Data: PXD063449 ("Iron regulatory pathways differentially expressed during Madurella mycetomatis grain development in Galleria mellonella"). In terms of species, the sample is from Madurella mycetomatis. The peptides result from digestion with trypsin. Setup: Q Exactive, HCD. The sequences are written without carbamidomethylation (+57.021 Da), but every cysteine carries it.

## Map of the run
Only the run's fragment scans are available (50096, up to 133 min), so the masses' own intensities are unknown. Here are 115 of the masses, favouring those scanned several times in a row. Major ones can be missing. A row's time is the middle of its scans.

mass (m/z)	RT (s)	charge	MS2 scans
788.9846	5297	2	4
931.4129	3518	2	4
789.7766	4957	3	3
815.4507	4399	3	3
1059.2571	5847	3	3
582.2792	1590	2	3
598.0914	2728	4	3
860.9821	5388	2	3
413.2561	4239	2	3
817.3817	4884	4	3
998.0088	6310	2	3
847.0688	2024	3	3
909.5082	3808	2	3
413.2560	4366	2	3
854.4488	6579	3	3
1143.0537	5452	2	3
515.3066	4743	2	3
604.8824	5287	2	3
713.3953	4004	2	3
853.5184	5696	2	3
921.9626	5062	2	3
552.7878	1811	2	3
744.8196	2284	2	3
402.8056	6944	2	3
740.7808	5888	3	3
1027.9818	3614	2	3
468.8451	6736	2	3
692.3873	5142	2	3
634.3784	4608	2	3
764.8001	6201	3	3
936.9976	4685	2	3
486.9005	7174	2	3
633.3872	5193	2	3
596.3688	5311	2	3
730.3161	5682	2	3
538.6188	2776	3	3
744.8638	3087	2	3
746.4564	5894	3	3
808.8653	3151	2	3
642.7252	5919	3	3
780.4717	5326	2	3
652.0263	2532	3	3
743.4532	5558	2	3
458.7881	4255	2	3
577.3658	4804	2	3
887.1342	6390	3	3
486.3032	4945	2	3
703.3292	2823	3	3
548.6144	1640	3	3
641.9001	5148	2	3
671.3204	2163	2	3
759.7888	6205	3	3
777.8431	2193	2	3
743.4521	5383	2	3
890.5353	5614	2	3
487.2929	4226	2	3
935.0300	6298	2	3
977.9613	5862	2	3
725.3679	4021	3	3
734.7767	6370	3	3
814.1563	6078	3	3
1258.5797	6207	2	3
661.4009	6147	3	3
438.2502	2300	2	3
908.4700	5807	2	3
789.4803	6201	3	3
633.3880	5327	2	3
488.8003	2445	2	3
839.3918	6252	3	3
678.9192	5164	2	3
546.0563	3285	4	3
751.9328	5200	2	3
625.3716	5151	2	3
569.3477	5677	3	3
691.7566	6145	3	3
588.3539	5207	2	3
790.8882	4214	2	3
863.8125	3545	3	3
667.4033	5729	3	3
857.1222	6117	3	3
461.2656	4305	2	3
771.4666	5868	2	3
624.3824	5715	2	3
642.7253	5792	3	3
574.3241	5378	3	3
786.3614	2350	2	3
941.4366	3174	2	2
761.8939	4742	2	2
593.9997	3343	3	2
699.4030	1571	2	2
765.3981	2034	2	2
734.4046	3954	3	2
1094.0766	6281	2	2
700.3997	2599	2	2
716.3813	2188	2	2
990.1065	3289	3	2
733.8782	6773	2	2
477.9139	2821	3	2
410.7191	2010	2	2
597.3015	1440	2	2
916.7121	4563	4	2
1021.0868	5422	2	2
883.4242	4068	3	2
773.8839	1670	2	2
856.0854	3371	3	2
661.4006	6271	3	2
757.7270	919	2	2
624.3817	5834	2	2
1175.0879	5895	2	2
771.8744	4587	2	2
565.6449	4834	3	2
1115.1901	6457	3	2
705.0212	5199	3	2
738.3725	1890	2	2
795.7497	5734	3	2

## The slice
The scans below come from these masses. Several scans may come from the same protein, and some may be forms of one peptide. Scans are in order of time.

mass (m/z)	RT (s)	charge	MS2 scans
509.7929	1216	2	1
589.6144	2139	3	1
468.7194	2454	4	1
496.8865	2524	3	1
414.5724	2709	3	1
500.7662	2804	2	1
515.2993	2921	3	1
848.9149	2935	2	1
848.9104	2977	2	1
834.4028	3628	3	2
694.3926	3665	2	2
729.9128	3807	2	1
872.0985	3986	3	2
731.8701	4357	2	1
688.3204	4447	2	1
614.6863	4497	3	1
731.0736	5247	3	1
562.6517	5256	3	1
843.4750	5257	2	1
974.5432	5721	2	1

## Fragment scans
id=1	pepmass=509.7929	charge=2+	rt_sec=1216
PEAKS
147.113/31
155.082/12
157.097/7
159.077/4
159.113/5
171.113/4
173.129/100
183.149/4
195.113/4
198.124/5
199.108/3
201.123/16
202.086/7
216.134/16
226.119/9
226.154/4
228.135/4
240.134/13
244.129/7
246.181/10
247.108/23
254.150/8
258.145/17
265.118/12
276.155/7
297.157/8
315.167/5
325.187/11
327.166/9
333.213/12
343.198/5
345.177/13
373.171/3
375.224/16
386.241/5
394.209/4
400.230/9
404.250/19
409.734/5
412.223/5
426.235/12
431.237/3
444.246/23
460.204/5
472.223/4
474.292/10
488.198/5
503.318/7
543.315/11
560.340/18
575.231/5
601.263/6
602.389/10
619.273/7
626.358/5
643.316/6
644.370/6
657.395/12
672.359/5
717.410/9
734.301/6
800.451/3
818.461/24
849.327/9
Putative peptide: SLTDKVVEK (0.99)
From: Hydroxymethylglutaryl-CoA synthase (MMYC01_206397, A0A175W068)
Interpreted peaks:
147.113: y(1)
173.129: a(2)
201.123: b(2)
258.145: y(2)-H2O
276.155: y(2)
327.166: int. TDK-H2O
343.198: int. DKV
345.177: int. TDK
375.224: y(3)
409.734: y(7)++
444.246: int. TDKV
474.292: y(4)
602.389: y(5)
717.410: y(6)
800.451: y(7)-H2O
818.461: y(7)
Probably co-isolated: EYSKEDDPGVASVK [z=3] - y(2) 246.181, y(3) 333.213, y(4) 404.250, y(5) 503.318, y(6) 560.340, y(7) 657.395

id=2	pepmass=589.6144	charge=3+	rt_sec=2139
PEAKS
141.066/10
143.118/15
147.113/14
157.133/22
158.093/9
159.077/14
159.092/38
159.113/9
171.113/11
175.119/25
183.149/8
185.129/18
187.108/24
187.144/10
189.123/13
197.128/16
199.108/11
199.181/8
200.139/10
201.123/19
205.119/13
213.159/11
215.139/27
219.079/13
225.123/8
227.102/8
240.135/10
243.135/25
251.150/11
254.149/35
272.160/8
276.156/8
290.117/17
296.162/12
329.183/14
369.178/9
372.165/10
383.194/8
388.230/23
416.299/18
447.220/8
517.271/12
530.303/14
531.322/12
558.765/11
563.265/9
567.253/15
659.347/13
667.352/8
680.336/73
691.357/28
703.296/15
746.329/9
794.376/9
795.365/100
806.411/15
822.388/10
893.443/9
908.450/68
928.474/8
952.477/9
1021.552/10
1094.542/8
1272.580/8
Putative peptide: AVPPETYDAMCDLRK isolated at M+1 (0.90)
From: Hydroxymethylglutaryl-CoA synthase (MMYC01_206397, A0A175W068)
Interpreted peaks:
143.118: a(2)
147.113: y(1)
171.113: b(2)
200.139: y(3)-NH3++
416.299: y(3)
447.220: y(7)++
531.322: y(4)
691.357: y(5)
822.388: y(6)
893.443: y(7)
1272.580: y(10)

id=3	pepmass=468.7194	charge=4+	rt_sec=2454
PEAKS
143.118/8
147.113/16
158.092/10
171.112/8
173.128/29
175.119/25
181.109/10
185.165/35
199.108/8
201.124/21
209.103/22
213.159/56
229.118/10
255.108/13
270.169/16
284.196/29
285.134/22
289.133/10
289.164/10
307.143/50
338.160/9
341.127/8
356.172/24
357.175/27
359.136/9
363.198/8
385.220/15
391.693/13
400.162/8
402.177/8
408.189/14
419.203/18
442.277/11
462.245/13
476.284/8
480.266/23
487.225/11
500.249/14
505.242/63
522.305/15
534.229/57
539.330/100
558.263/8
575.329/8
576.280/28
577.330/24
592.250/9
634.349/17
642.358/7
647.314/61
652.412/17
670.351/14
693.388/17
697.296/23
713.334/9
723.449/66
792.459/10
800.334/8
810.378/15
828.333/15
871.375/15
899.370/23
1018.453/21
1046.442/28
Putative peptide: LDRFDYMAFHAPTCK (0.99)
From: Hydroxymethylglutaryl-CoA synthase (MMYC01_206397, A0A175W068)
Interpreted peaks:
147.113: y(1)
201.124: a(2)
229.118: b(2)
289.133: y(2)-H2O
307.143: y(2)
341.127: int. PTC-H2O
356.172: int. AFH
357.175: y(6)++
359.136: int. PTC
385.220: b(3)
408.189: y(3)
419.203: int. DRF
505.242: y(4)
534.229: int. DRFD
576.280: y(5)
647.314: b(5)
713.334: y(6)
810.378: b(6)
871.375: y(14)-NH3++

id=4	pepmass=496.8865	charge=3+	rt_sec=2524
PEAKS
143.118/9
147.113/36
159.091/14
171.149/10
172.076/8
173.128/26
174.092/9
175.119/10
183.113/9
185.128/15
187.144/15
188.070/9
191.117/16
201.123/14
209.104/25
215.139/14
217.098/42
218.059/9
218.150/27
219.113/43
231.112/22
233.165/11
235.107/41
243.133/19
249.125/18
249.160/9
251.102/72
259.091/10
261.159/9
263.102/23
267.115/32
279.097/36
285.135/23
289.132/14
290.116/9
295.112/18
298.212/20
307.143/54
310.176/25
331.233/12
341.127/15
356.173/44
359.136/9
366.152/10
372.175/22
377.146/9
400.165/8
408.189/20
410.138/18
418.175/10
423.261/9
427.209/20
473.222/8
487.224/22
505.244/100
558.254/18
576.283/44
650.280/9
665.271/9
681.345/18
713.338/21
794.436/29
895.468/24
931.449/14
Putative peptide: FDYMAFHAPTCK isolated at M+1 (0.99)
From: Hydroxymethylglutaryl-CoA synthase (MMYC01_206397, A0A175W068)
Interpreted peaks:
147.113: y(1)
235.107: a(2)
263.102: b(2)
289.132: y(2)-H2O
290.116: y(2)-NH3
307.143: y(2)
341.127: int. PTC-H2O
356.173: int. AFH
359.136: int. PTC
408.189: y(3)
410.138: int. DYM
427.209: int. AFHA
505.244: y(4)
576.283: y(5)
713.338: y(6)
931.449: y(8)

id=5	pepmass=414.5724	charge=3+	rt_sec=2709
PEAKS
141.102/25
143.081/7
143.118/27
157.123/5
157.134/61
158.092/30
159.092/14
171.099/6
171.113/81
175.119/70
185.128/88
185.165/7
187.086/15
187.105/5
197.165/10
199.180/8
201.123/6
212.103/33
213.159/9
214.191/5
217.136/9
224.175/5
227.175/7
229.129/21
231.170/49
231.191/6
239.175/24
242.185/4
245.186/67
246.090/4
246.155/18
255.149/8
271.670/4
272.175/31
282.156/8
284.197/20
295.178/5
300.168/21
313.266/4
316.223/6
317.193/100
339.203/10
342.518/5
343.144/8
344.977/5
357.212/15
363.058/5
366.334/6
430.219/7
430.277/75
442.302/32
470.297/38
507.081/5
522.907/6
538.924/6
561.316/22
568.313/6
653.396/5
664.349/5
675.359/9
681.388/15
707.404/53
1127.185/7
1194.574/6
Putative peptide: KLDIPNMLAAR (0.99)
From: Hydroxymethylglutaryl-CoA synthase (MMYC01_206397, A0A175W068)
Interpreted peaks:
158.092: y(1)-NH3
175.119: y(1)
214.191: a(2)
224.175: b(2)-H2O
229.129: y(2)-NH3
242.185: b(2)
246.155: y(2)
300.168: y(3)-NH3
317.193: y(3)
339.203: b(3)-H2O
343.144: int. PNM
357.212: b(3)
430.277: y(4)
442.302: a(4)
470.297: b(4)
561.316: y(5)
653.396: a(6)
675.359: y(6)
681.388: b(6)

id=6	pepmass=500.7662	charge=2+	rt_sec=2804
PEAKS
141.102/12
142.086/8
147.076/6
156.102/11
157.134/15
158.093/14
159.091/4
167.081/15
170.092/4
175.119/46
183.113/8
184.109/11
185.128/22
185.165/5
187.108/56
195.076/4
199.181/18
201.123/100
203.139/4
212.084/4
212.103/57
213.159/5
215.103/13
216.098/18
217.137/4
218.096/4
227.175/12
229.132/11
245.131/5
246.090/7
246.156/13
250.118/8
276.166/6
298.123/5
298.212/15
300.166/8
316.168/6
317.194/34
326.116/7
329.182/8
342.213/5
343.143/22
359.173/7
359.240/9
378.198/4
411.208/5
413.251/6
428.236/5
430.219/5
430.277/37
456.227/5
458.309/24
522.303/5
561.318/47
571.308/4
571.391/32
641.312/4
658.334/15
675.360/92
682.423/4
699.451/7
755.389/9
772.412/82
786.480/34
Against scan 5, this peptide measures about 241.18 Da lighter. Shared peaks include that scan's y(1), y(2), y(3), y(4), y(5) and y(6).
Putative peptide: DIPNMLAAR (0.99)
From: Hydroxymethylglutaryl-CoA synthase (MMYC01_206397, A0A175W068)
Interpreted peaks:
157.134: int. LA-CO
158.093: y(1)-NH3
175.119: y(1)
184.109: int. PN-CO
185.128: int. LA
201.123: a(2)
212.103: int. PN
217.137: int. ML-CO
218.096: int. NM-CO
229.132: y(2)-NH3
245.131: int. ML
246.090: int. NM
246.156: y(2)
300.166: y(3)-NH3
316.168: int. MLA
317.194: y(3)
343.143: int. PNM
359.173: int. NML
378.198: y(7)-NH3++
413.251: y(4)-NH3
430.277: y(4)
456.227: int. IPNM
561.318: y(5)
658.334: y(6)-NH3
675.360: y(6)
772.412: y(7)

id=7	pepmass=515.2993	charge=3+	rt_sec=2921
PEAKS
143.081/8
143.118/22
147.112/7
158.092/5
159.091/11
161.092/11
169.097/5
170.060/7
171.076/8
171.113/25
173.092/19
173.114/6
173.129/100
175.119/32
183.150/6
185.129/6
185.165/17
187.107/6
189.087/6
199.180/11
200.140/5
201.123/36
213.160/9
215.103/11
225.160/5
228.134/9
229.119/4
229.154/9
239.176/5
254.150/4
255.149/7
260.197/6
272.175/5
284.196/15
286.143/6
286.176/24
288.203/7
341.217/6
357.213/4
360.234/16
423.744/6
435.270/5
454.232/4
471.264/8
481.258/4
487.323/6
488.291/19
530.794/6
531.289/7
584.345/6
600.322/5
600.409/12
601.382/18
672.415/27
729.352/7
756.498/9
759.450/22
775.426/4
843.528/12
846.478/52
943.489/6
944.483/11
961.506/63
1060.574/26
Putative peptide: SLIGLVDSSALQGKR (0.99)
From: Hydroxymethylglutaryl-CoA synthase (MMYC01_206397, A0A175W068)
Interpreted peaks:
143.118: int. IG-CO
158.092: y(1)-NH3
171.113: int. IG
173.129: a(2)
175.119: y(1)
185.129: int. AL
185.165: int. LV-CO
187.107: int. VD-CO
201.123: b(2)
213.160: int. LV
215.103: int. VD
284.196: int. LIG
360.234: y(3)
423.744: y(8)++
471.264: y(4)-NH3
481.258: y(9)++
488.291: y(4)
530.794: y(10)++
584.345: y(5)-NH3
601.382: y(5)
672.415: y(6)
759.450: y(7)
846.478: y(8)
943.489: y(9)-H2O
944.483: y(9)-NH3
961.506: y(9)
1060.574: y(10)

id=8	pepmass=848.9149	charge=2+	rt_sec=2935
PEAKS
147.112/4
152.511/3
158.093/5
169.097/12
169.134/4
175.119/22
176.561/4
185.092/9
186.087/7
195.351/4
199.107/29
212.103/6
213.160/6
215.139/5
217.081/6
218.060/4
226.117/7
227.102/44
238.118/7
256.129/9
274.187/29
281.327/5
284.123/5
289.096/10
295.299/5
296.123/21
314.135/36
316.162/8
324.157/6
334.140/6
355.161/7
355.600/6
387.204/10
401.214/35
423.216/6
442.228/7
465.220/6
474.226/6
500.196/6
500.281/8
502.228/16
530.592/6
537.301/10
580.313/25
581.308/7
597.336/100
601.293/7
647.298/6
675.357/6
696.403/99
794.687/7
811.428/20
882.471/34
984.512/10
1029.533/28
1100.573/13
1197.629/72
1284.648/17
Putative peptide: ADPESPAFADVPPEVR (0.99)
From: Hydroxymethylglutaryl-CoA synthase (MMYC01_206397, A0A175W068)
Interpreted peaks:
158.093: y(1)-NH3
169.097: int. PA
175.119: y(1)
185.092: int. SP
199.107: int. PE-CO
217.081: int. ES
227.102: int. PE
256.129: a(3)
274.187: y(2)
284.123: b(3)
296.123: int. PES-H2O
314.135: int. PES
316.162: int. PAF
324.157: int. PPE
334.140: int. FAD
387.204: int. PAFA
500.196: b(5)
500.281: y(4)
502.228: int. PAFAD
580.313: y(5)-NH3
597.336: y(5)
601.293: int. PAFADV
696.403: y(6)
811.428: y(7)
882.471: y(8)
1029.533: y(9)
1100.573: y(10)
1197.629: y(11)
1284.648: y(12)

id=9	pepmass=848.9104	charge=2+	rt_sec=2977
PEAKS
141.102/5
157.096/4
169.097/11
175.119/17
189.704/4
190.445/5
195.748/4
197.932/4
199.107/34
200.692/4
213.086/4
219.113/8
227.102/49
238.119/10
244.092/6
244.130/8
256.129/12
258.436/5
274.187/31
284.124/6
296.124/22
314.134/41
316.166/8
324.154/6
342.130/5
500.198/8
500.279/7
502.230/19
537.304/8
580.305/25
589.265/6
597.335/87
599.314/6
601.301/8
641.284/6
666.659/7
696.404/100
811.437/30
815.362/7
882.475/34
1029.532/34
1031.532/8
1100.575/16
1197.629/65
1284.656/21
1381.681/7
Same precursor as scan 8. The peaks in common include that scan's y(5), y(6), y(7), y(8), y(9), y(10), y(11) and y(12).
Putative peptide: ADPESPAFADVPPEVR (0.99)
From: Hydroxymethylglutaryl-CoA synthase (MMYC01_206397, A0A175W068)
Interpreted peaks:
141.102: int. PA-CO
169.097: int. PA
175.119: y(1)
199.107: int. PE-CO
213.086: int. DP
219.113: int. AF
227.102: int. PE
256.129: a(3)
274.187: y(2)
284.124: b(3)
296.124: int. PES-H2O
314.134: int. PES
316.166: int. PAF
324.154: int. PPE
342.130: int. DPE
500.198: b(5)
500.279: y(4)
502.230: int. PAFAD
580.305: y(5)-NH3
597.335: y(5)
599.314: y(11)++
601.301: int. PAFADV
696.404: y(6)
811.437: y(7)
815.362: b(8)
882.475: y(8)
1029.532: y(9)
1100.575: y(10)
1197.629: y(11)
1284.656: y(12)

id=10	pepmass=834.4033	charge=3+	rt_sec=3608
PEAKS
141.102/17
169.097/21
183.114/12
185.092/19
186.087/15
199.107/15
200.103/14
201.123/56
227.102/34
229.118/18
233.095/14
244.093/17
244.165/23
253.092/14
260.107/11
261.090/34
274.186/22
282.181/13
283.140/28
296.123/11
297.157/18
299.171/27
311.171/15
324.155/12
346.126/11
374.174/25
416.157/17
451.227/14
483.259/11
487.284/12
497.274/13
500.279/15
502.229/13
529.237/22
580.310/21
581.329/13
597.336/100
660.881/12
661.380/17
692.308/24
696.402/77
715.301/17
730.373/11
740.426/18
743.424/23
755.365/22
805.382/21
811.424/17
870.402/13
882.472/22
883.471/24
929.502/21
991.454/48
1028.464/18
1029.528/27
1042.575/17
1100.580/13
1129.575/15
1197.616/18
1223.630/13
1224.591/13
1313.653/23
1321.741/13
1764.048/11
Against scan 8, this peptide measures about 804.37 Da heavier. Recurring here: scan 8's y(4), y(5), y(6), y(7), y(8), y(9), y(10) and y(11).
Putative peptide: LYHDYLADPESPAFADVPPEVR (0.99)
From: Hydroxymethylglutaryl-CoA synthase (MMYC01_206397, A0A175W068)
Interpreted peaks:
274.186: y(2)
299.171: y(5)++
324.155: int. PPE
416.157: int. YHD
483.259: y(4)-NH3
500.279: y(4)
502.229: int. PAFAD
529.237: b(4)
580.310: y(5)-NH3
597.336: y(5)
692.308: b(5)
696.402: y(6)
805.382: b(6)
811.424: y(7)
882.472: y(8)
883.471: y(8) isotope
991.454: b(8)
1029.528: y(9)
1100.580: y(10)
1197.616: y(11)

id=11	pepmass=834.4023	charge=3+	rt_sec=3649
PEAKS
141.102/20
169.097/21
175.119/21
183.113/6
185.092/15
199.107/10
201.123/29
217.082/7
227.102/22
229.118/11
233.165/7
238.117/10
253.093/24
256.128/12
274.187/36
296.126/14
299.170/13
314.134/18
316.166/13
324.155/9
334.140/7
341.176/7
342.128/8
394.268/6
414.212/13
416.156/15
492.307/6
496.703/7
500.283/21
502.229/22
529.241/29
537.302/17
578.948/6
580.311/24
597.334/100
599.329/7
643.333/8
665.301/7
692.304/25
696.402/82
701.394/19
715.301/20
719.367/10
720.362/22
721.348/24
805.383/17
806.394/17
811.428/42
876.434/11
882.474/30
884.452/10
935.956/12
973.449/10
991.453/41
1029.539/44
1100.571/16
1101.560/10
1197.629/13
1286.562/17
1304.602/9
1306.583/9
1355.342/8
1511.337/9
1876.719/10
The same precursor as scan 10. The peaks in common include scan 10's y(5), y(5)++, y(6), y(7), y(8), y(9), y(10) and y(11).
Putative peptide: LYHDYLADPESPAFADVPPEVR (0.99)
From: Hydroxymethylglutaryl-CoA synthase (MMYC01_206397, A0A175W068)
Interpreted peaks:
141.102: int. PA-CO
169.097: int. PA
175.119: y(1)
185.092: int. SP
199.107: int. PE-CO
201.123: int. EV-CO
217.082: int. ES
227.102: int. PE
229.118: int. EV
238.117: int. SPA-H2O
253.093: int. HD
256.128: int. SPA
274.187: y(2)
296.126: int. PES-H2O
299.170: y(5)++
314.134: int. PES
316.166: int. PAF
324.155: int. PPE
334.140: int. FAD
342.128: int. DPE
414.212: b(3)
416.156: int. YHD
500.283: y(4)
502.229: int. PAFAD
529.241: b(4)
580.311: y(5)-NH3
597.334: y(5)
692.304: b(5)
696.402: y(6)
805.383: b(6)
811.428: y(7)
876.434: b(7)
882.474: y(8)
973.449: b(8)-H2O
991.453: b(8)
1029.539: y(9)
1100.571: y(10)
1197.629: y(11)
1286.562: b(11)-H2O

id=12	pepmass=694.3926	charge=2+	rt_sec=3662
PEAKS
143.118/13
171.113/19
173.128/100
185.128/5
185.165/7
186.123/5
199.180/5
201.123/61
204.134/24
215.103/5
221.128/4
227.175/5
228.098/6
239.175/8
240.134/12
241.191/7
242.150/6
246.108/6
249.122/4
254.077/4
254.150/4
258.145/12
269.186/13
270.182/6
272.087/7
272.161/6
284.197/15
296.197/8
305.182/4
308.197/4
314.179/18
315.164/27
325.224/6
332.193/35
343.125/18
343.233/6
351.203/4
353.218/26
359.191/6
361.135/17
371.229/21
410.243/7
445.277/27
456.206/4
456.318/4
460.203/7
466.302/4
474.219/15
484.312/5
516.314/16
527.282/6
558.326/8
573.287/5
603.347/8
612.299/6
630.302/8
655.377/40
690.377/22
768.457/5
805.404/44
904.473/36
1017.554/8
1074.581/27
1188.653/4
Against scan 7, the neutral mass is about 156.11 Da lighter. Recurring here: that scan's b(2). Shifted by that mass: scan 7's y(3) to 204.134 (y(2) here), y(4) to 332.193 (y(3) here), y(5) to 445.277 (y(4) here), y(6) to 516.314 (y(5) here), y(7) to 603.347 (y(6) here).
Putative peptide: SLIGLVDSSALQGK (0.99)
From: Hydroxymethylglutaryl-CoA synthase (MMYC01_206397, A0A175W068)
Interpreted peaks:
143.118: int. IG-CO
171.113: int. IG
173.128: a(2)
185.128: int. AL
186.123: y(2)-H2O
199.180: int. LI-CO
201.123: b(2)
204.134: y(2)
215.103: int. VD
227.175: int. LI
228.098: int. SSA-H2O
242.150: int. LQ
246.108: int. SSA
254.150: int. SAL-H2O
270.182: int. GLV
272.161: int. SAL
284.197: int. LIG
296.197: b(3)-H2O
315.164: y(3)-NH3
332.193: y(3)
343.233: a(4)
353.218: b(4)-H2O
359.191: int. SSAL
361.135: int. DSSA
371.229: b(4)
445.277: y(4)
456.318: a(5)
466.302: b(5)-H2O
484.312: b(5)
516.314: y(5)
603.347: y(6)
690.377: y(7)
805.404: y(8)
904.473: y(9)
1017.554: y(10)
1074.581: y(11)

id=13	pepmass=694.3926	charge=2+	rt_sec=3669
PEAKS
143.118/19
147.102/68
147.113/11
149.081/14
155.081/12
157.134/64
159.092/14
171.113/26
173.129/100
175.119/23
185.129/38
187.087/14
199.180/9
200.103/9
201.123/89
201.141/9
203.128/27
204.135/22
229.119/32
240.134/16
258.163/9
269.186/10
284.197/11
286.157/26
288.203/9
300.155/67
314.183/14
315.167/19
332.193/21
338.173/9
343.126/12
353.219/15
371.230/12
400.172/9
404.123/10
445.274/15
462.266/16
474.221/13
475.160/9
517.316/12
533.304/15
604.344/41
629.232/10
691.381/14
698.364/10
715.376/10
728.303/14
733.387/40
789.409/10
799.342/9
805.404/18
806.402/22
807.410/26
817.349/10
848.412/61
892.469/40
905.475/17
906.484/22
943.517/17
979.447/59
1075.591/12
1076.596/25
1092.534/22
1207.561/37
Same precursor as scan 12 and at about the same time. The peaks in common include scan 12's b(2), b(4), y(2), y(3), y(4) and y(8).
Putative peptide: SLIGLVDSSALQGK (0.99)
From: Hydroxymethylglutaryl-CoA synthase (MMYC01_206397, A0A175W068)
Interpreted peaks:
147.113: y(1)
173.129: a(2)
201.123: b(2)
204.135: y(2)
284.197: int. LIG
314.183: y(3)-H2O
315.167: y(3)-NH3
332.193: y(3)
353.219: b(4)-H2O
371.230: b(4)
445.274: y(4)
805.404: y(8)
943.517: b(10)

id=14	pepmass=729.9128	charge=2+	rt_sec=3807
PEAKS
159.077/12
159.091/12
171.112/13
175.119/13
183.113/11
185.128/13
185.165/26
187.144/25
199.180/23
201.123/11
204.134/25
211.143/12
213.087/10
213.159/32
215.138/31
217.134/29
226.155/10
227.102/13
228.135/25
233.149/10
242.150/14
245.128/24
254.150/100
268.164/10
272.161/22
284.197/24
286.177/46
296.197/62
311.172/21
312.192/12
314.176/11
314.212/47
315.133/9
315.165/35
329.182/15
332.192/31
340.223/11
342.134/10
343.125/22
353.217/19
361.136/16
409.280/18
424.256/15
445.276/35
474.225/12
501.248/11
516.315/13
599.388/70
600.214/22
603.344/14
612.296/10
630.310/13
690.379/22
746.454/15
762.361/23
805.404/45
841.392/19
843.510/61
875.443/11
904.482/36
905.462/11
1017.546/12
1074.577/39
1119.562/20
Relative to scan 12, the neutral mass is about 71.04 Da heavier. The peaks in common include that scan's y(4), y(5), y(6), y(7), y(8), y(9), y(10) and y(11). Shifted by that mass: that scan's b(2) to 272.161 (b(3) here).
Putative peptide: ASLIGLVDSSALQGK (0.99)
From: Hydroxymethylglutaryl-CoA synthase (MMYC01_206397, A0A175W068)
Interpreted peaks:
159.077: b(2)
204.134: y(2)
254.150: b(3)-H2O
272.161: b(3)
284.197: int. LIG
315.165: y(3)-NH3
332.192: y(3)
361.136: int. DSSA
424.256: b(5)-H2O
445.276: y(4)
516.315: y(5)
603.344: y(6)
690.379: y(7)
805.404: y(8)
904.482: y(9)
1017.546: y(10)
1074.577: y(11)

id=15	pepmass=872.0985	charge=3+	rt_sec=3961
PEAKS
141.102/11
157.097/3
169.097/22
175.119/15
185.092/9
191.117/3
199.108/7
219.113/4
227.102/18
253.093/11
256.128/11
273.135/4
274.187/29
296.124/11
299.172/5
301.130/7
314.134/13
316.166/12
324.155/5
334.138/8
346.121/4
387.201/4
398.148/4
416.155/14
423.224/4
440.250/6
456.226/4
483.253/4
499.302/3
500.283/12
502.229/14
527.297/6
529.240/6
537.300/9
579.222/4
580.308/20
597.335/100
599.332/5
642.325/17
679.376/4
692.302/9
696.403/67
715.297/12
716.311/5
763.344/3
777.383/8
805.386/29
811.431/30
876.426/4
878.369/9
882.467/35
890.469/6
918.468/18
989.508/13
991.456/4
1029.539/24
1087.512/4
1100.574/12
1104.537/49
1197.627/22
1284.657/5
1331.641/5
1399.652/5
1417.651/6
Compared with scan 10, the neutral mass is about 113.09 Da heavier. The peaks in common include scan 10's y(5), y(5)++, y(6), y(7), y(8), y(9), y(10) and y(11). Shifted by that mass: that scan's b(4) to 642.325 (b(5) here), b(5) to 805.386 (b(6) here), b(6) to 918.468 (b(7) here), b(8) to 1104.537 (b(9) here).
Putative peptide: LLYHDYLADPESPAFADVPPEVR (0.99)
From: Hydroxymethylglutaryl-CoA synthase (MMYC01_206397, A0A175W068)
Interpreted peaks:
141.102: int. PA-CO
157.097: int. SP-CO
169.097: int. PA
175.119: y(1)
185.092: int. SP
191.117: int. AF-CO
199.108: int. PE-CO
219.113: int. AF
227.102: int. PE
253.093: int. HD
256.128: int. SPA
273.135: int. YH-CO
274.187: y(2)
296.124: int. PES-H2O
299.172: y(5)++
301.130: int. YH
314.134: int. PES
316.166: int. PAF
324.155: int. PPE
334.138: int. FAD
387.201: int. PAFA
416.155: int. YHD
423.224: int. VPPE
483.253: y(4)-NH3
499.302: a(4)
500.283: y(4)
502.229: int. PAFAD
527.297: b(4)
529.240: int. LYHD
579.222: int. YHDY
580.308: y(5)-NH3
597.335: y(5)
642.325: b(5)
679.376: y(6)-NH3
696.403: y(6)
805.386: b(6)
811.431: y(7)
882.467: y(8)
918.468: b(7)
989.508: b(8)
1029.539: y(9)
1100.574: y(10)
1104.537: b(9)
1197.627: y(11)
1284.657: y(12)
1399.652: b(12)-H2O
1417.651: b(12)

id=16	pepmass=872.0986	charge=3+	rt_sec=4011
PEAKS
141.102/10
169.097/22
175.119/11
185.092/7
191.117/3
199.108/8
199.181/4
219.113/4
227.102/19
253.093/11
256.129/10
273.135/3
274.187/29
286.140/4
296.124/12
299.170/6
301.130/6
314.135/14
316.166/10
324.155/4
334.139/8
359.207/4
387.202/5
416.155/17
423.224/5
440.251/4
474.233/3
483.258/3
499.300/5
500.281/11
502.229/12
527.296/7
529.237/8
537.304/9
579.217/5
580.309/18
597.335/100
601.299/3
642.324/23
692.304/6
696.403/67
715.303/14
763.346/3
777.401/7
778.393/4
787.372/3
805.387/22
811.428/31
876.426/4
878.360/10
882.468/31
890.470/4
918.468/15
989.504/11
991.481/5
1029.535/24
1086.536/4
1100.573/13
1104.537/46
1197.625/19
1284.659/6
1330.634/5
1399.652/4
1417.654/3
Same precursor as scan 15. Shared peaks include that scan's y(5)++, y(6), y(7), y(8), y(9), y(10), y(11) and y(12).
Putative peptide: LLYHDYLADPESPAFADVPPEVR (0.99)
From: Hydroxymethylglutaryl-CoA synthase (MMYC01_206397, A0A175W068)
Interpreted peaks:
141.102: int. PA-CO
169.097: int. PA
175.119: y(1)
185.092: int. SP
191.117: int. AF-CO
199.108: int. PE-CO
199.181: a(2)
219.113: int. AF
227.102: int. PE
253.093: int. HD
256.129: int. SPA
273.135: int. YH-CO
274.187: y(2)
286.140: int. ADV
296.124: int. PES-H2O
299.170: y(5)++
301.130: int. YH
314.135: int. PES
316.166: int. PAF
324.155: int. PPE
334.139: int. FAD
387.202: int. PAFA
416.155: int. YHD
423.224: int. VPPE
483.258: y(4)-NH3
499.300: a(4)
500.281: y(4)
502.229: int. PAFAD
527.296: b(4)
529.237: int. LYHD
579.217: int. YHDY
580.309: y(5)-NH3
597.335: y(5)
601.299: b(10)++
642.324: b(5)
696.403: y(6)
787.372: b(6)-H2O
805.387: b(6)
811.428: y(7)
882.468: y(8)
890.470: a(7)
918.468: b(7)
989.504: b(8)
1029.535: y(9)
1100.573: y(10)
1104.537: b(9)
1197.625: y(11)
1284.659: y(12)
1330.634: b(11)
1399.652: b(12)-H2O
1417.654: b(12)

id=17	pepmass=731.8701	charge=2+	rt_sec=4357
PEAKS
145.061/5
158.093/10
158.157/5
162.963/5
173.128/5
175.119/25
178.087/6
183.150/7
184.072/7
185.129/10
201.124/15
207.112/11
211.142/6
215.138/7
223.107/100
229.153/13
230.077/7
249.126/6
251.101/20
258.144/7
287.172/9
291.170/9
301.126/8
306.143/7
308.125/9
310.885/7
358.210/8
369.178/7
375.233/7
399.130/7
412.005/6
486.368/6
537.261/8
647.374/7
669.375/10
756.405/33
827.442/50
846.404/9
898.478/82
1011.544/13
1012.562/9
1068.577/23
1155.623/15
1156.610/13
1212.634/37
Putative peptide: SYGSGLAASFFSLR (0.99)
From: Hydroxymethylglutaryl-CoA synthase (MMYC01_206397, A0A175W068)
Interpreted peaks:
145.061: int. GS
158.093: y(1)-NH3
173.128: int. SL-CO
175.119: y(1)
185.129: int. LA
201.124: int. SL
223.107: a(2)
251.101: b(2)
258.144: int. SGL
306.143: int. ASF
308.125: b(3)
358.210: y(3)-NH3
375.233: y(3)
669.375: y(5)
756.405: y(6)
827.442: y(7)
898.478: y(8)
1011.544: y(9)
1068.577: y(10)
1155.623: y(11)
1212.634: y(12)

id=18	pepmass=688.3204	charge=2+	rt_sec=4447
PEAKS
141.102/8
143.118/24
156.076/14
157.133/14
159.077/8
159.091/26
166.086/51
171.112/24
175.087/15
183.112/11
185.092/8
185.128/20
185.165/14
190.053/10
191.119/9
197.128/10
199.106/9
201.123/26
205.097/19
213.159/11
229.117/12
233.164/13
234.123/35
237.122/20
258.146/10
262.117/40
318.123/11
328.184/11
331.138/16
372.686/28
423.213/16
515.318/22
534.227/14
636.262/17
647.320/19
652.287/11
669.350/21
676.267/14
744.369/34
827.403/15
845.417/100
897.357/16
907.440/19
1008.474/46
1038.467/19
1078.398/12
Putative peptide: TPLDRFDYMAF (0.99)
From: Hydroxymethylglutaryl-CoA synthase (MMYC01_206397, A0A175W068)
Interpreted peaks:
166.086: y(1)
171.112: a(2)
199.106: b(2)
237.122: y(2)
423.213: b(7)++
534.227: int. DRFD
744.369: int. PLDRFD
827.403: b(7)-H2O
845.417: b(7)
1008.474: b(8)

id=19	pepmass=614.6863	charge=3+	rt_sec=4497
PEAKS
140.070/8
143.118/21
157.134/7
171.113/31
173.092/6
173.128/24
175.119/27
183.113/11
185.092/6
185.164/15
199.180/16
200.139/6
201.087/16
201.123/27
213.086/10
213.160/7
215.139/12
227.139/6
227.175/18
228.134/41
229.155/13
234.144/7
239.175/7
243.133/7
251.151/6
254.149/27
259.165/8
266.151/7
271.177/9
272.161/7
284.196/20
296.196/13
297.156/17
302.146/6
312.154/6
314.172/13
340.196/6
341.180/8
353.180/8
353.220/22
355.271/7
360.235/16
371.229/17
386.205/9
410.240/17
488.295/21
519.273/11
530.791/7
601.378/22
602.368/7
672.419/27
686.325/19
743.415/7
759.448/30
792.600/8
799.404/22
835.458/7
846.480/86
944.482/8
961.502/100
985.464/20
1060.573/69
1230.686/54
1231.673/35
Compared with scan 7, the neutral mass is about 298.16 Da heavier. The peaks in common include scan 7's y(4), y(5), y(6), y(7), y(8), y(9), y(10) and y(10)++.
Putative peptide: GGLASLIGLVDSSALQGKR (0.99)
From: Hydroxymethylglutaryl-CoA synthase (MMYC01_206397, A0A175W068)
Interpreted peaks:
143.118: int. GL-CO
171.113: int. GL
173.128: int. SL-CO
175.119: y(1)
183.113: int. SL-H2O
185.164: int. LV-CO
199.180: int. LI-CO
200.139: a(3)
201.123: int. SL
213.160: int. LV
227.175: int. LI
228.134: b(3)
254.149: int. LAS-H2O
272.161: int. LAS
284.196: int. LIG
360.235: y(3)
371.229: int. SLIG
386.205: b(5)
488.295: y(4)
530.791: y(10)++
601.378: y(5)
672.419: y(6)
759.448: y(7)
846.480: y(8)
944.482: y(9)-NH3
961.502: y(9)
1060.573: y(10)
1230.686: y(12)

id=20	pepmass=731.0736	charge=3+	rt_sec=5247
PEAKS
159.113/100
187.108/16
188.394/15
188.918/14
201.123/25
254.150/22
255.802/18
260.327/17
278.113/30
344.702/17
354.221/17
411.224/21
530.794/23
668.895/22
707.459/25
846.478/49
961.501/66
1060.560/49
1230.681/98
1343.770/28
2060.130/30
Compared with scan 19, the neutral mass is about 349.16 Da heavier. Recurring here: that scan's y(8), y(9), y(10), y(10)++ and y(12).
Putative peptide: SVYGGLASLIGLVDSSALQGKR (0.90)
From: Hydroxymethylglutaryl-CoA synthase (MMYC01_206397, A0A175W068)
Interpreted peaks:
159.113: a(2)
187.108: b(2)
201.123: int. SL
278.113: int. YGG
530.794: y(10)++
846.478: y(8)
961.501: y(9)
1060.560: y(10)
1230.681: y(12)
1343.770: y(13)

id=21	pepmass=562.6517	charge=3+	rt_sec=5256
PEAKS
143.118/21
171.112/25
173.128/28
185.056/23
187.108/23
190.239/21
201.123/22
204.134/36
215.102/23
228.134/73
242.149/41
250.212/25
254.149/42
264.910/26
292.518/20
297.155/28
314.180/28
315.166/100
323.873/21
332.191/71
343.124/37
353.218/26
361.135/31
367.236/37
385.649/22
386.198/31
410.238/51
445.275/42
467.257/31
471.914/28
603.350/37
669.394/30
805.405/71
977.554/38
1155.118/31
Against scan 19, this peptide measures about 156.10 Da lighter. Shared peaks include that scan's b(3) and b(5). Shifted by that mass: that scan's y(3) to 204.134 (y(2) here), y(4) to 332.191 (y(3) here), y(5) to 445.275 (y(4) here), y(7) to 603.350 (y(6) here), y(9) to 805.405 (y(8) here).
Putative peptide: GGLASLIGLVDSSALQGK (0.90)
From: Hydroxymethylglutaryl-CoA synthase (MMYC01_206397, A0A175W068)
Interpreted peaks:
143.118: int. GL-CO
171.112: int. GL
173.128: int. SL-CO
187.108: y(2)-NH3
201.123: int. SL
204.134: y(2)
215.102: int. VD
228.134: b(3)
242.149: int. LQ
314.180: y(3)-H2O
315.166: y(3)-NH3
332.191: y(3)
361.135: int. DSSA
386.198: b(5)
445.275: y(4)
603.350: y(6)
669.394: b(8)
805.405: y(8)

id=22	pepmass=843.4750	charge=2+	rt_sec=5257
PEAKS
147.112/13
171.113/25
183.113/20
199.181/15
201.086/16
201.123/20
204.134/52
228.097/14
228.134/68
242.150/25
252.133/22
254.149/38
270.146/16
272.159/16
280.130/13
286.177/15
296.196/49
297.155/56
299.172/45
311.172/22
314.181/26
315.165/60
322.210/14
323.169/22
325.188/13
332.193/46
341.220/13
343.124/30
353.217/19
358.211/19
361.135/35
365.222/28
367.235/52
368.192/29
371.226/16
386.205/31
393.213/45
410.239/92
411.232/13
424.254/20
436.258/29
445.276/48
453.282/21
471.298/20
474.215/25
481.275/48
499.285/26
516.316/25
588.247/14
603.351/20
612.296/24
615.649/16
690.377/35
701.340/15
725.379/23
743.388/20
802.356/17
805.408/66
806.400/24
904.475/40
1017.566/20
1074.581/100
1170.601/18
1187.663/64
The same neutral mass as scan 21, in a different charge state and at about the same time. The peaks in common include that scan's b(3), b(5), y(2), y(3), y(4), y(6) and y(8).
Putative peptide: GGLASLIGLVDSSALQGK (0.99)
From: Hydroxymethylglutaryl-CoA synthase (MMYC01_206397, A0A175W068)
Interpreted peaks:
147.112: y(1)
171.113: int. GL
183.113: int. SL-H2O
201.123: int. SL
204.134: y(2)
228.134: b(3)
242.150: int. LQ
254.149: int. LAS-H2O
272.159: int. LAS
299.172: b(4)
314.181: y(3)-H2O
315.165: y(3)-NH3
332.193: y(3)
358.211: a(5)
361.135: int. DSSA
368.192: b(5)-H2O
386.205: b(5)
445.276: y(4)
481.275: b(6)-H2O
499.285: b(6)
516.316: y(5)
603.351: y(6)
690.377: y(7)
805.408: y(8)
904.475: y(9)
1017.566: y(10)
1074.581: y(11)
1187.663: y(12)

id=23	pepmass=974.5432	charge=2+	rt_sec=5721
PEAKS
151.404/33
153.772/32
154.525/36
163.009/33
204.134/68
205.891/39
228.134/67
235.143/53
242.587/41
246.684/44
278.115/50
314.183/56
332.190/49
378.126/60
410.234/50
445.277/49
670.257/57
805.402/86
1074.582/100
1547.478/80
Against scan 22, the neutral mass is about 262.14 Da heavier. The peaks in common include scan 22's y(2), y(3), y(4), y(8) and y(11).
Putative peptide: VYGGLASLIGLVDSSALQGK (0.90)
From: Hydroxymethylglutaryl-CoA synthase (MMYC01_206397, A0A175W068)
Interpreted peaks:
204.134: y(2)
228.134: int. GGL
235.143: a(2)
278.115: int. YGG
314.183: y(3)-H2O
332.190: y(3)
445.277: y(4)
805.402: y(8)
1074.582: y(11)

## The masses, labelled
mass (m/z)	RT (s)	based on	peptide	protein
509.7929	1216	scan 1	SLTDKVVEK	Hydroxymethylglutaryl-CoA synthase (A0A175W068)
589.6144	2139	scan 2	AVPPETYDAMCDLRK isolated at M+1	Hydroxymethylglutaryl-CoA synthase (A0A175W068)
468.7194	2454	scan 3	LDRFDYMAFHAPTCK	Hydroxymethylglutaryl-CoA synthase (A0A175W068)
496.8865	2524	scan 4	FDYMAFHAPTCK isolated at M+1	Hydroxymethylglutaryl-CoA synthase (A0A175W068)
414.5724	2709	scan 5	KLDIPNMLAAR	Hydroxymethylglutaryl-CoA synthase (A0A175W068)
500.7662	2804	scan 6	DIPNMLAAR	Hydroxymethylglutaryl-CoA synthase (A0A175W068)
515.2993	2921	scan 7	SLIGLVDSSALQGKR	Hydroxymethylglutaryl-CoA synthase (A0A175W068)
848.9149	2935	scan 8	ADPESPAFADVPPEVR	Hydroxymethylglutaryl-CoA synthase (A0A175W068)
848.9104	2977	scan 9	ADPESPAFADVPPEVR	Hydroxymethylglutaryl-CoA synthase (A0A175W068)
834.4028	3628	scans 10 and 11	LYHDYLADPESPAFADVPPEVR	Hydroxymethylglutaryl-CoA synthase (A0A175W068)
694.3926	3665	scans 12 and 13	SLIGLVDSSALQGK	Hydroxymethylglutaryl-CoA synthase (A0A175W068)
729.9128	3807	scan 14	ASLIGLVDSSALQGK	Hydroxymethylglutaryl-CoA synthase (A0A175W068)
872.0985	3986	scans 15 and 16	LLYHDYLADPESPAFADVPPEVR	Hydroxymethylglutaryl-CoA synthase (A0A175W068)
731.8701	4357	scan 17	SYGSGLAASFFSLR	Hydroxymethylglutaryl-CoA synthase (A0A175W068)
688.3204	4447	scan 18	TPLDRFDYMAF	Hydroxymethylglutaryl-CoA synthase (A0A175W068)
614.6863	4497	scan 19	GGLASLIGLVDSSALQGKR	Hydroxymethylglutaryl-CoA synthase (A0A175W068)
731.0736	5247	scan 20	SVYGGLASLIGLVDSSALQGKR	Hydroxymethylglutaryl-CoA synthase (A0A175W068)
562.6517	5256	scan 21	GGLASLIGLVDSSALQGK	Hydroxymethylglutaryl-CoA synthase (A0A175W068)
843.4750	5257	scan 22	GGLASLIGLVDSSALQGK	Hydroxymethylglutaryl-CoA synthase (A0A175W068)
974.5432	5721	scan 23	VYGGLASLIGLVDSSALQGK	Hydroxymethylglutaryl-CoA synthase (A0A175W068)

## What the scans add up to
- Scans 1, 2, 3, 4, 5, 6, 7, 8, 9, 10, 11, 12, 13, 14, 15, 16, 17, 18, 19, 20, 21, 22 and 23: 18 peptides of Hydroxymethylglutaryl-CoA synthase (MMYC01_206397, A0A175W068). These scans cover residues 254-270, 279-301, 308-316, 347-368, 373-386, 397-407 and 409-423 of its 462 residues.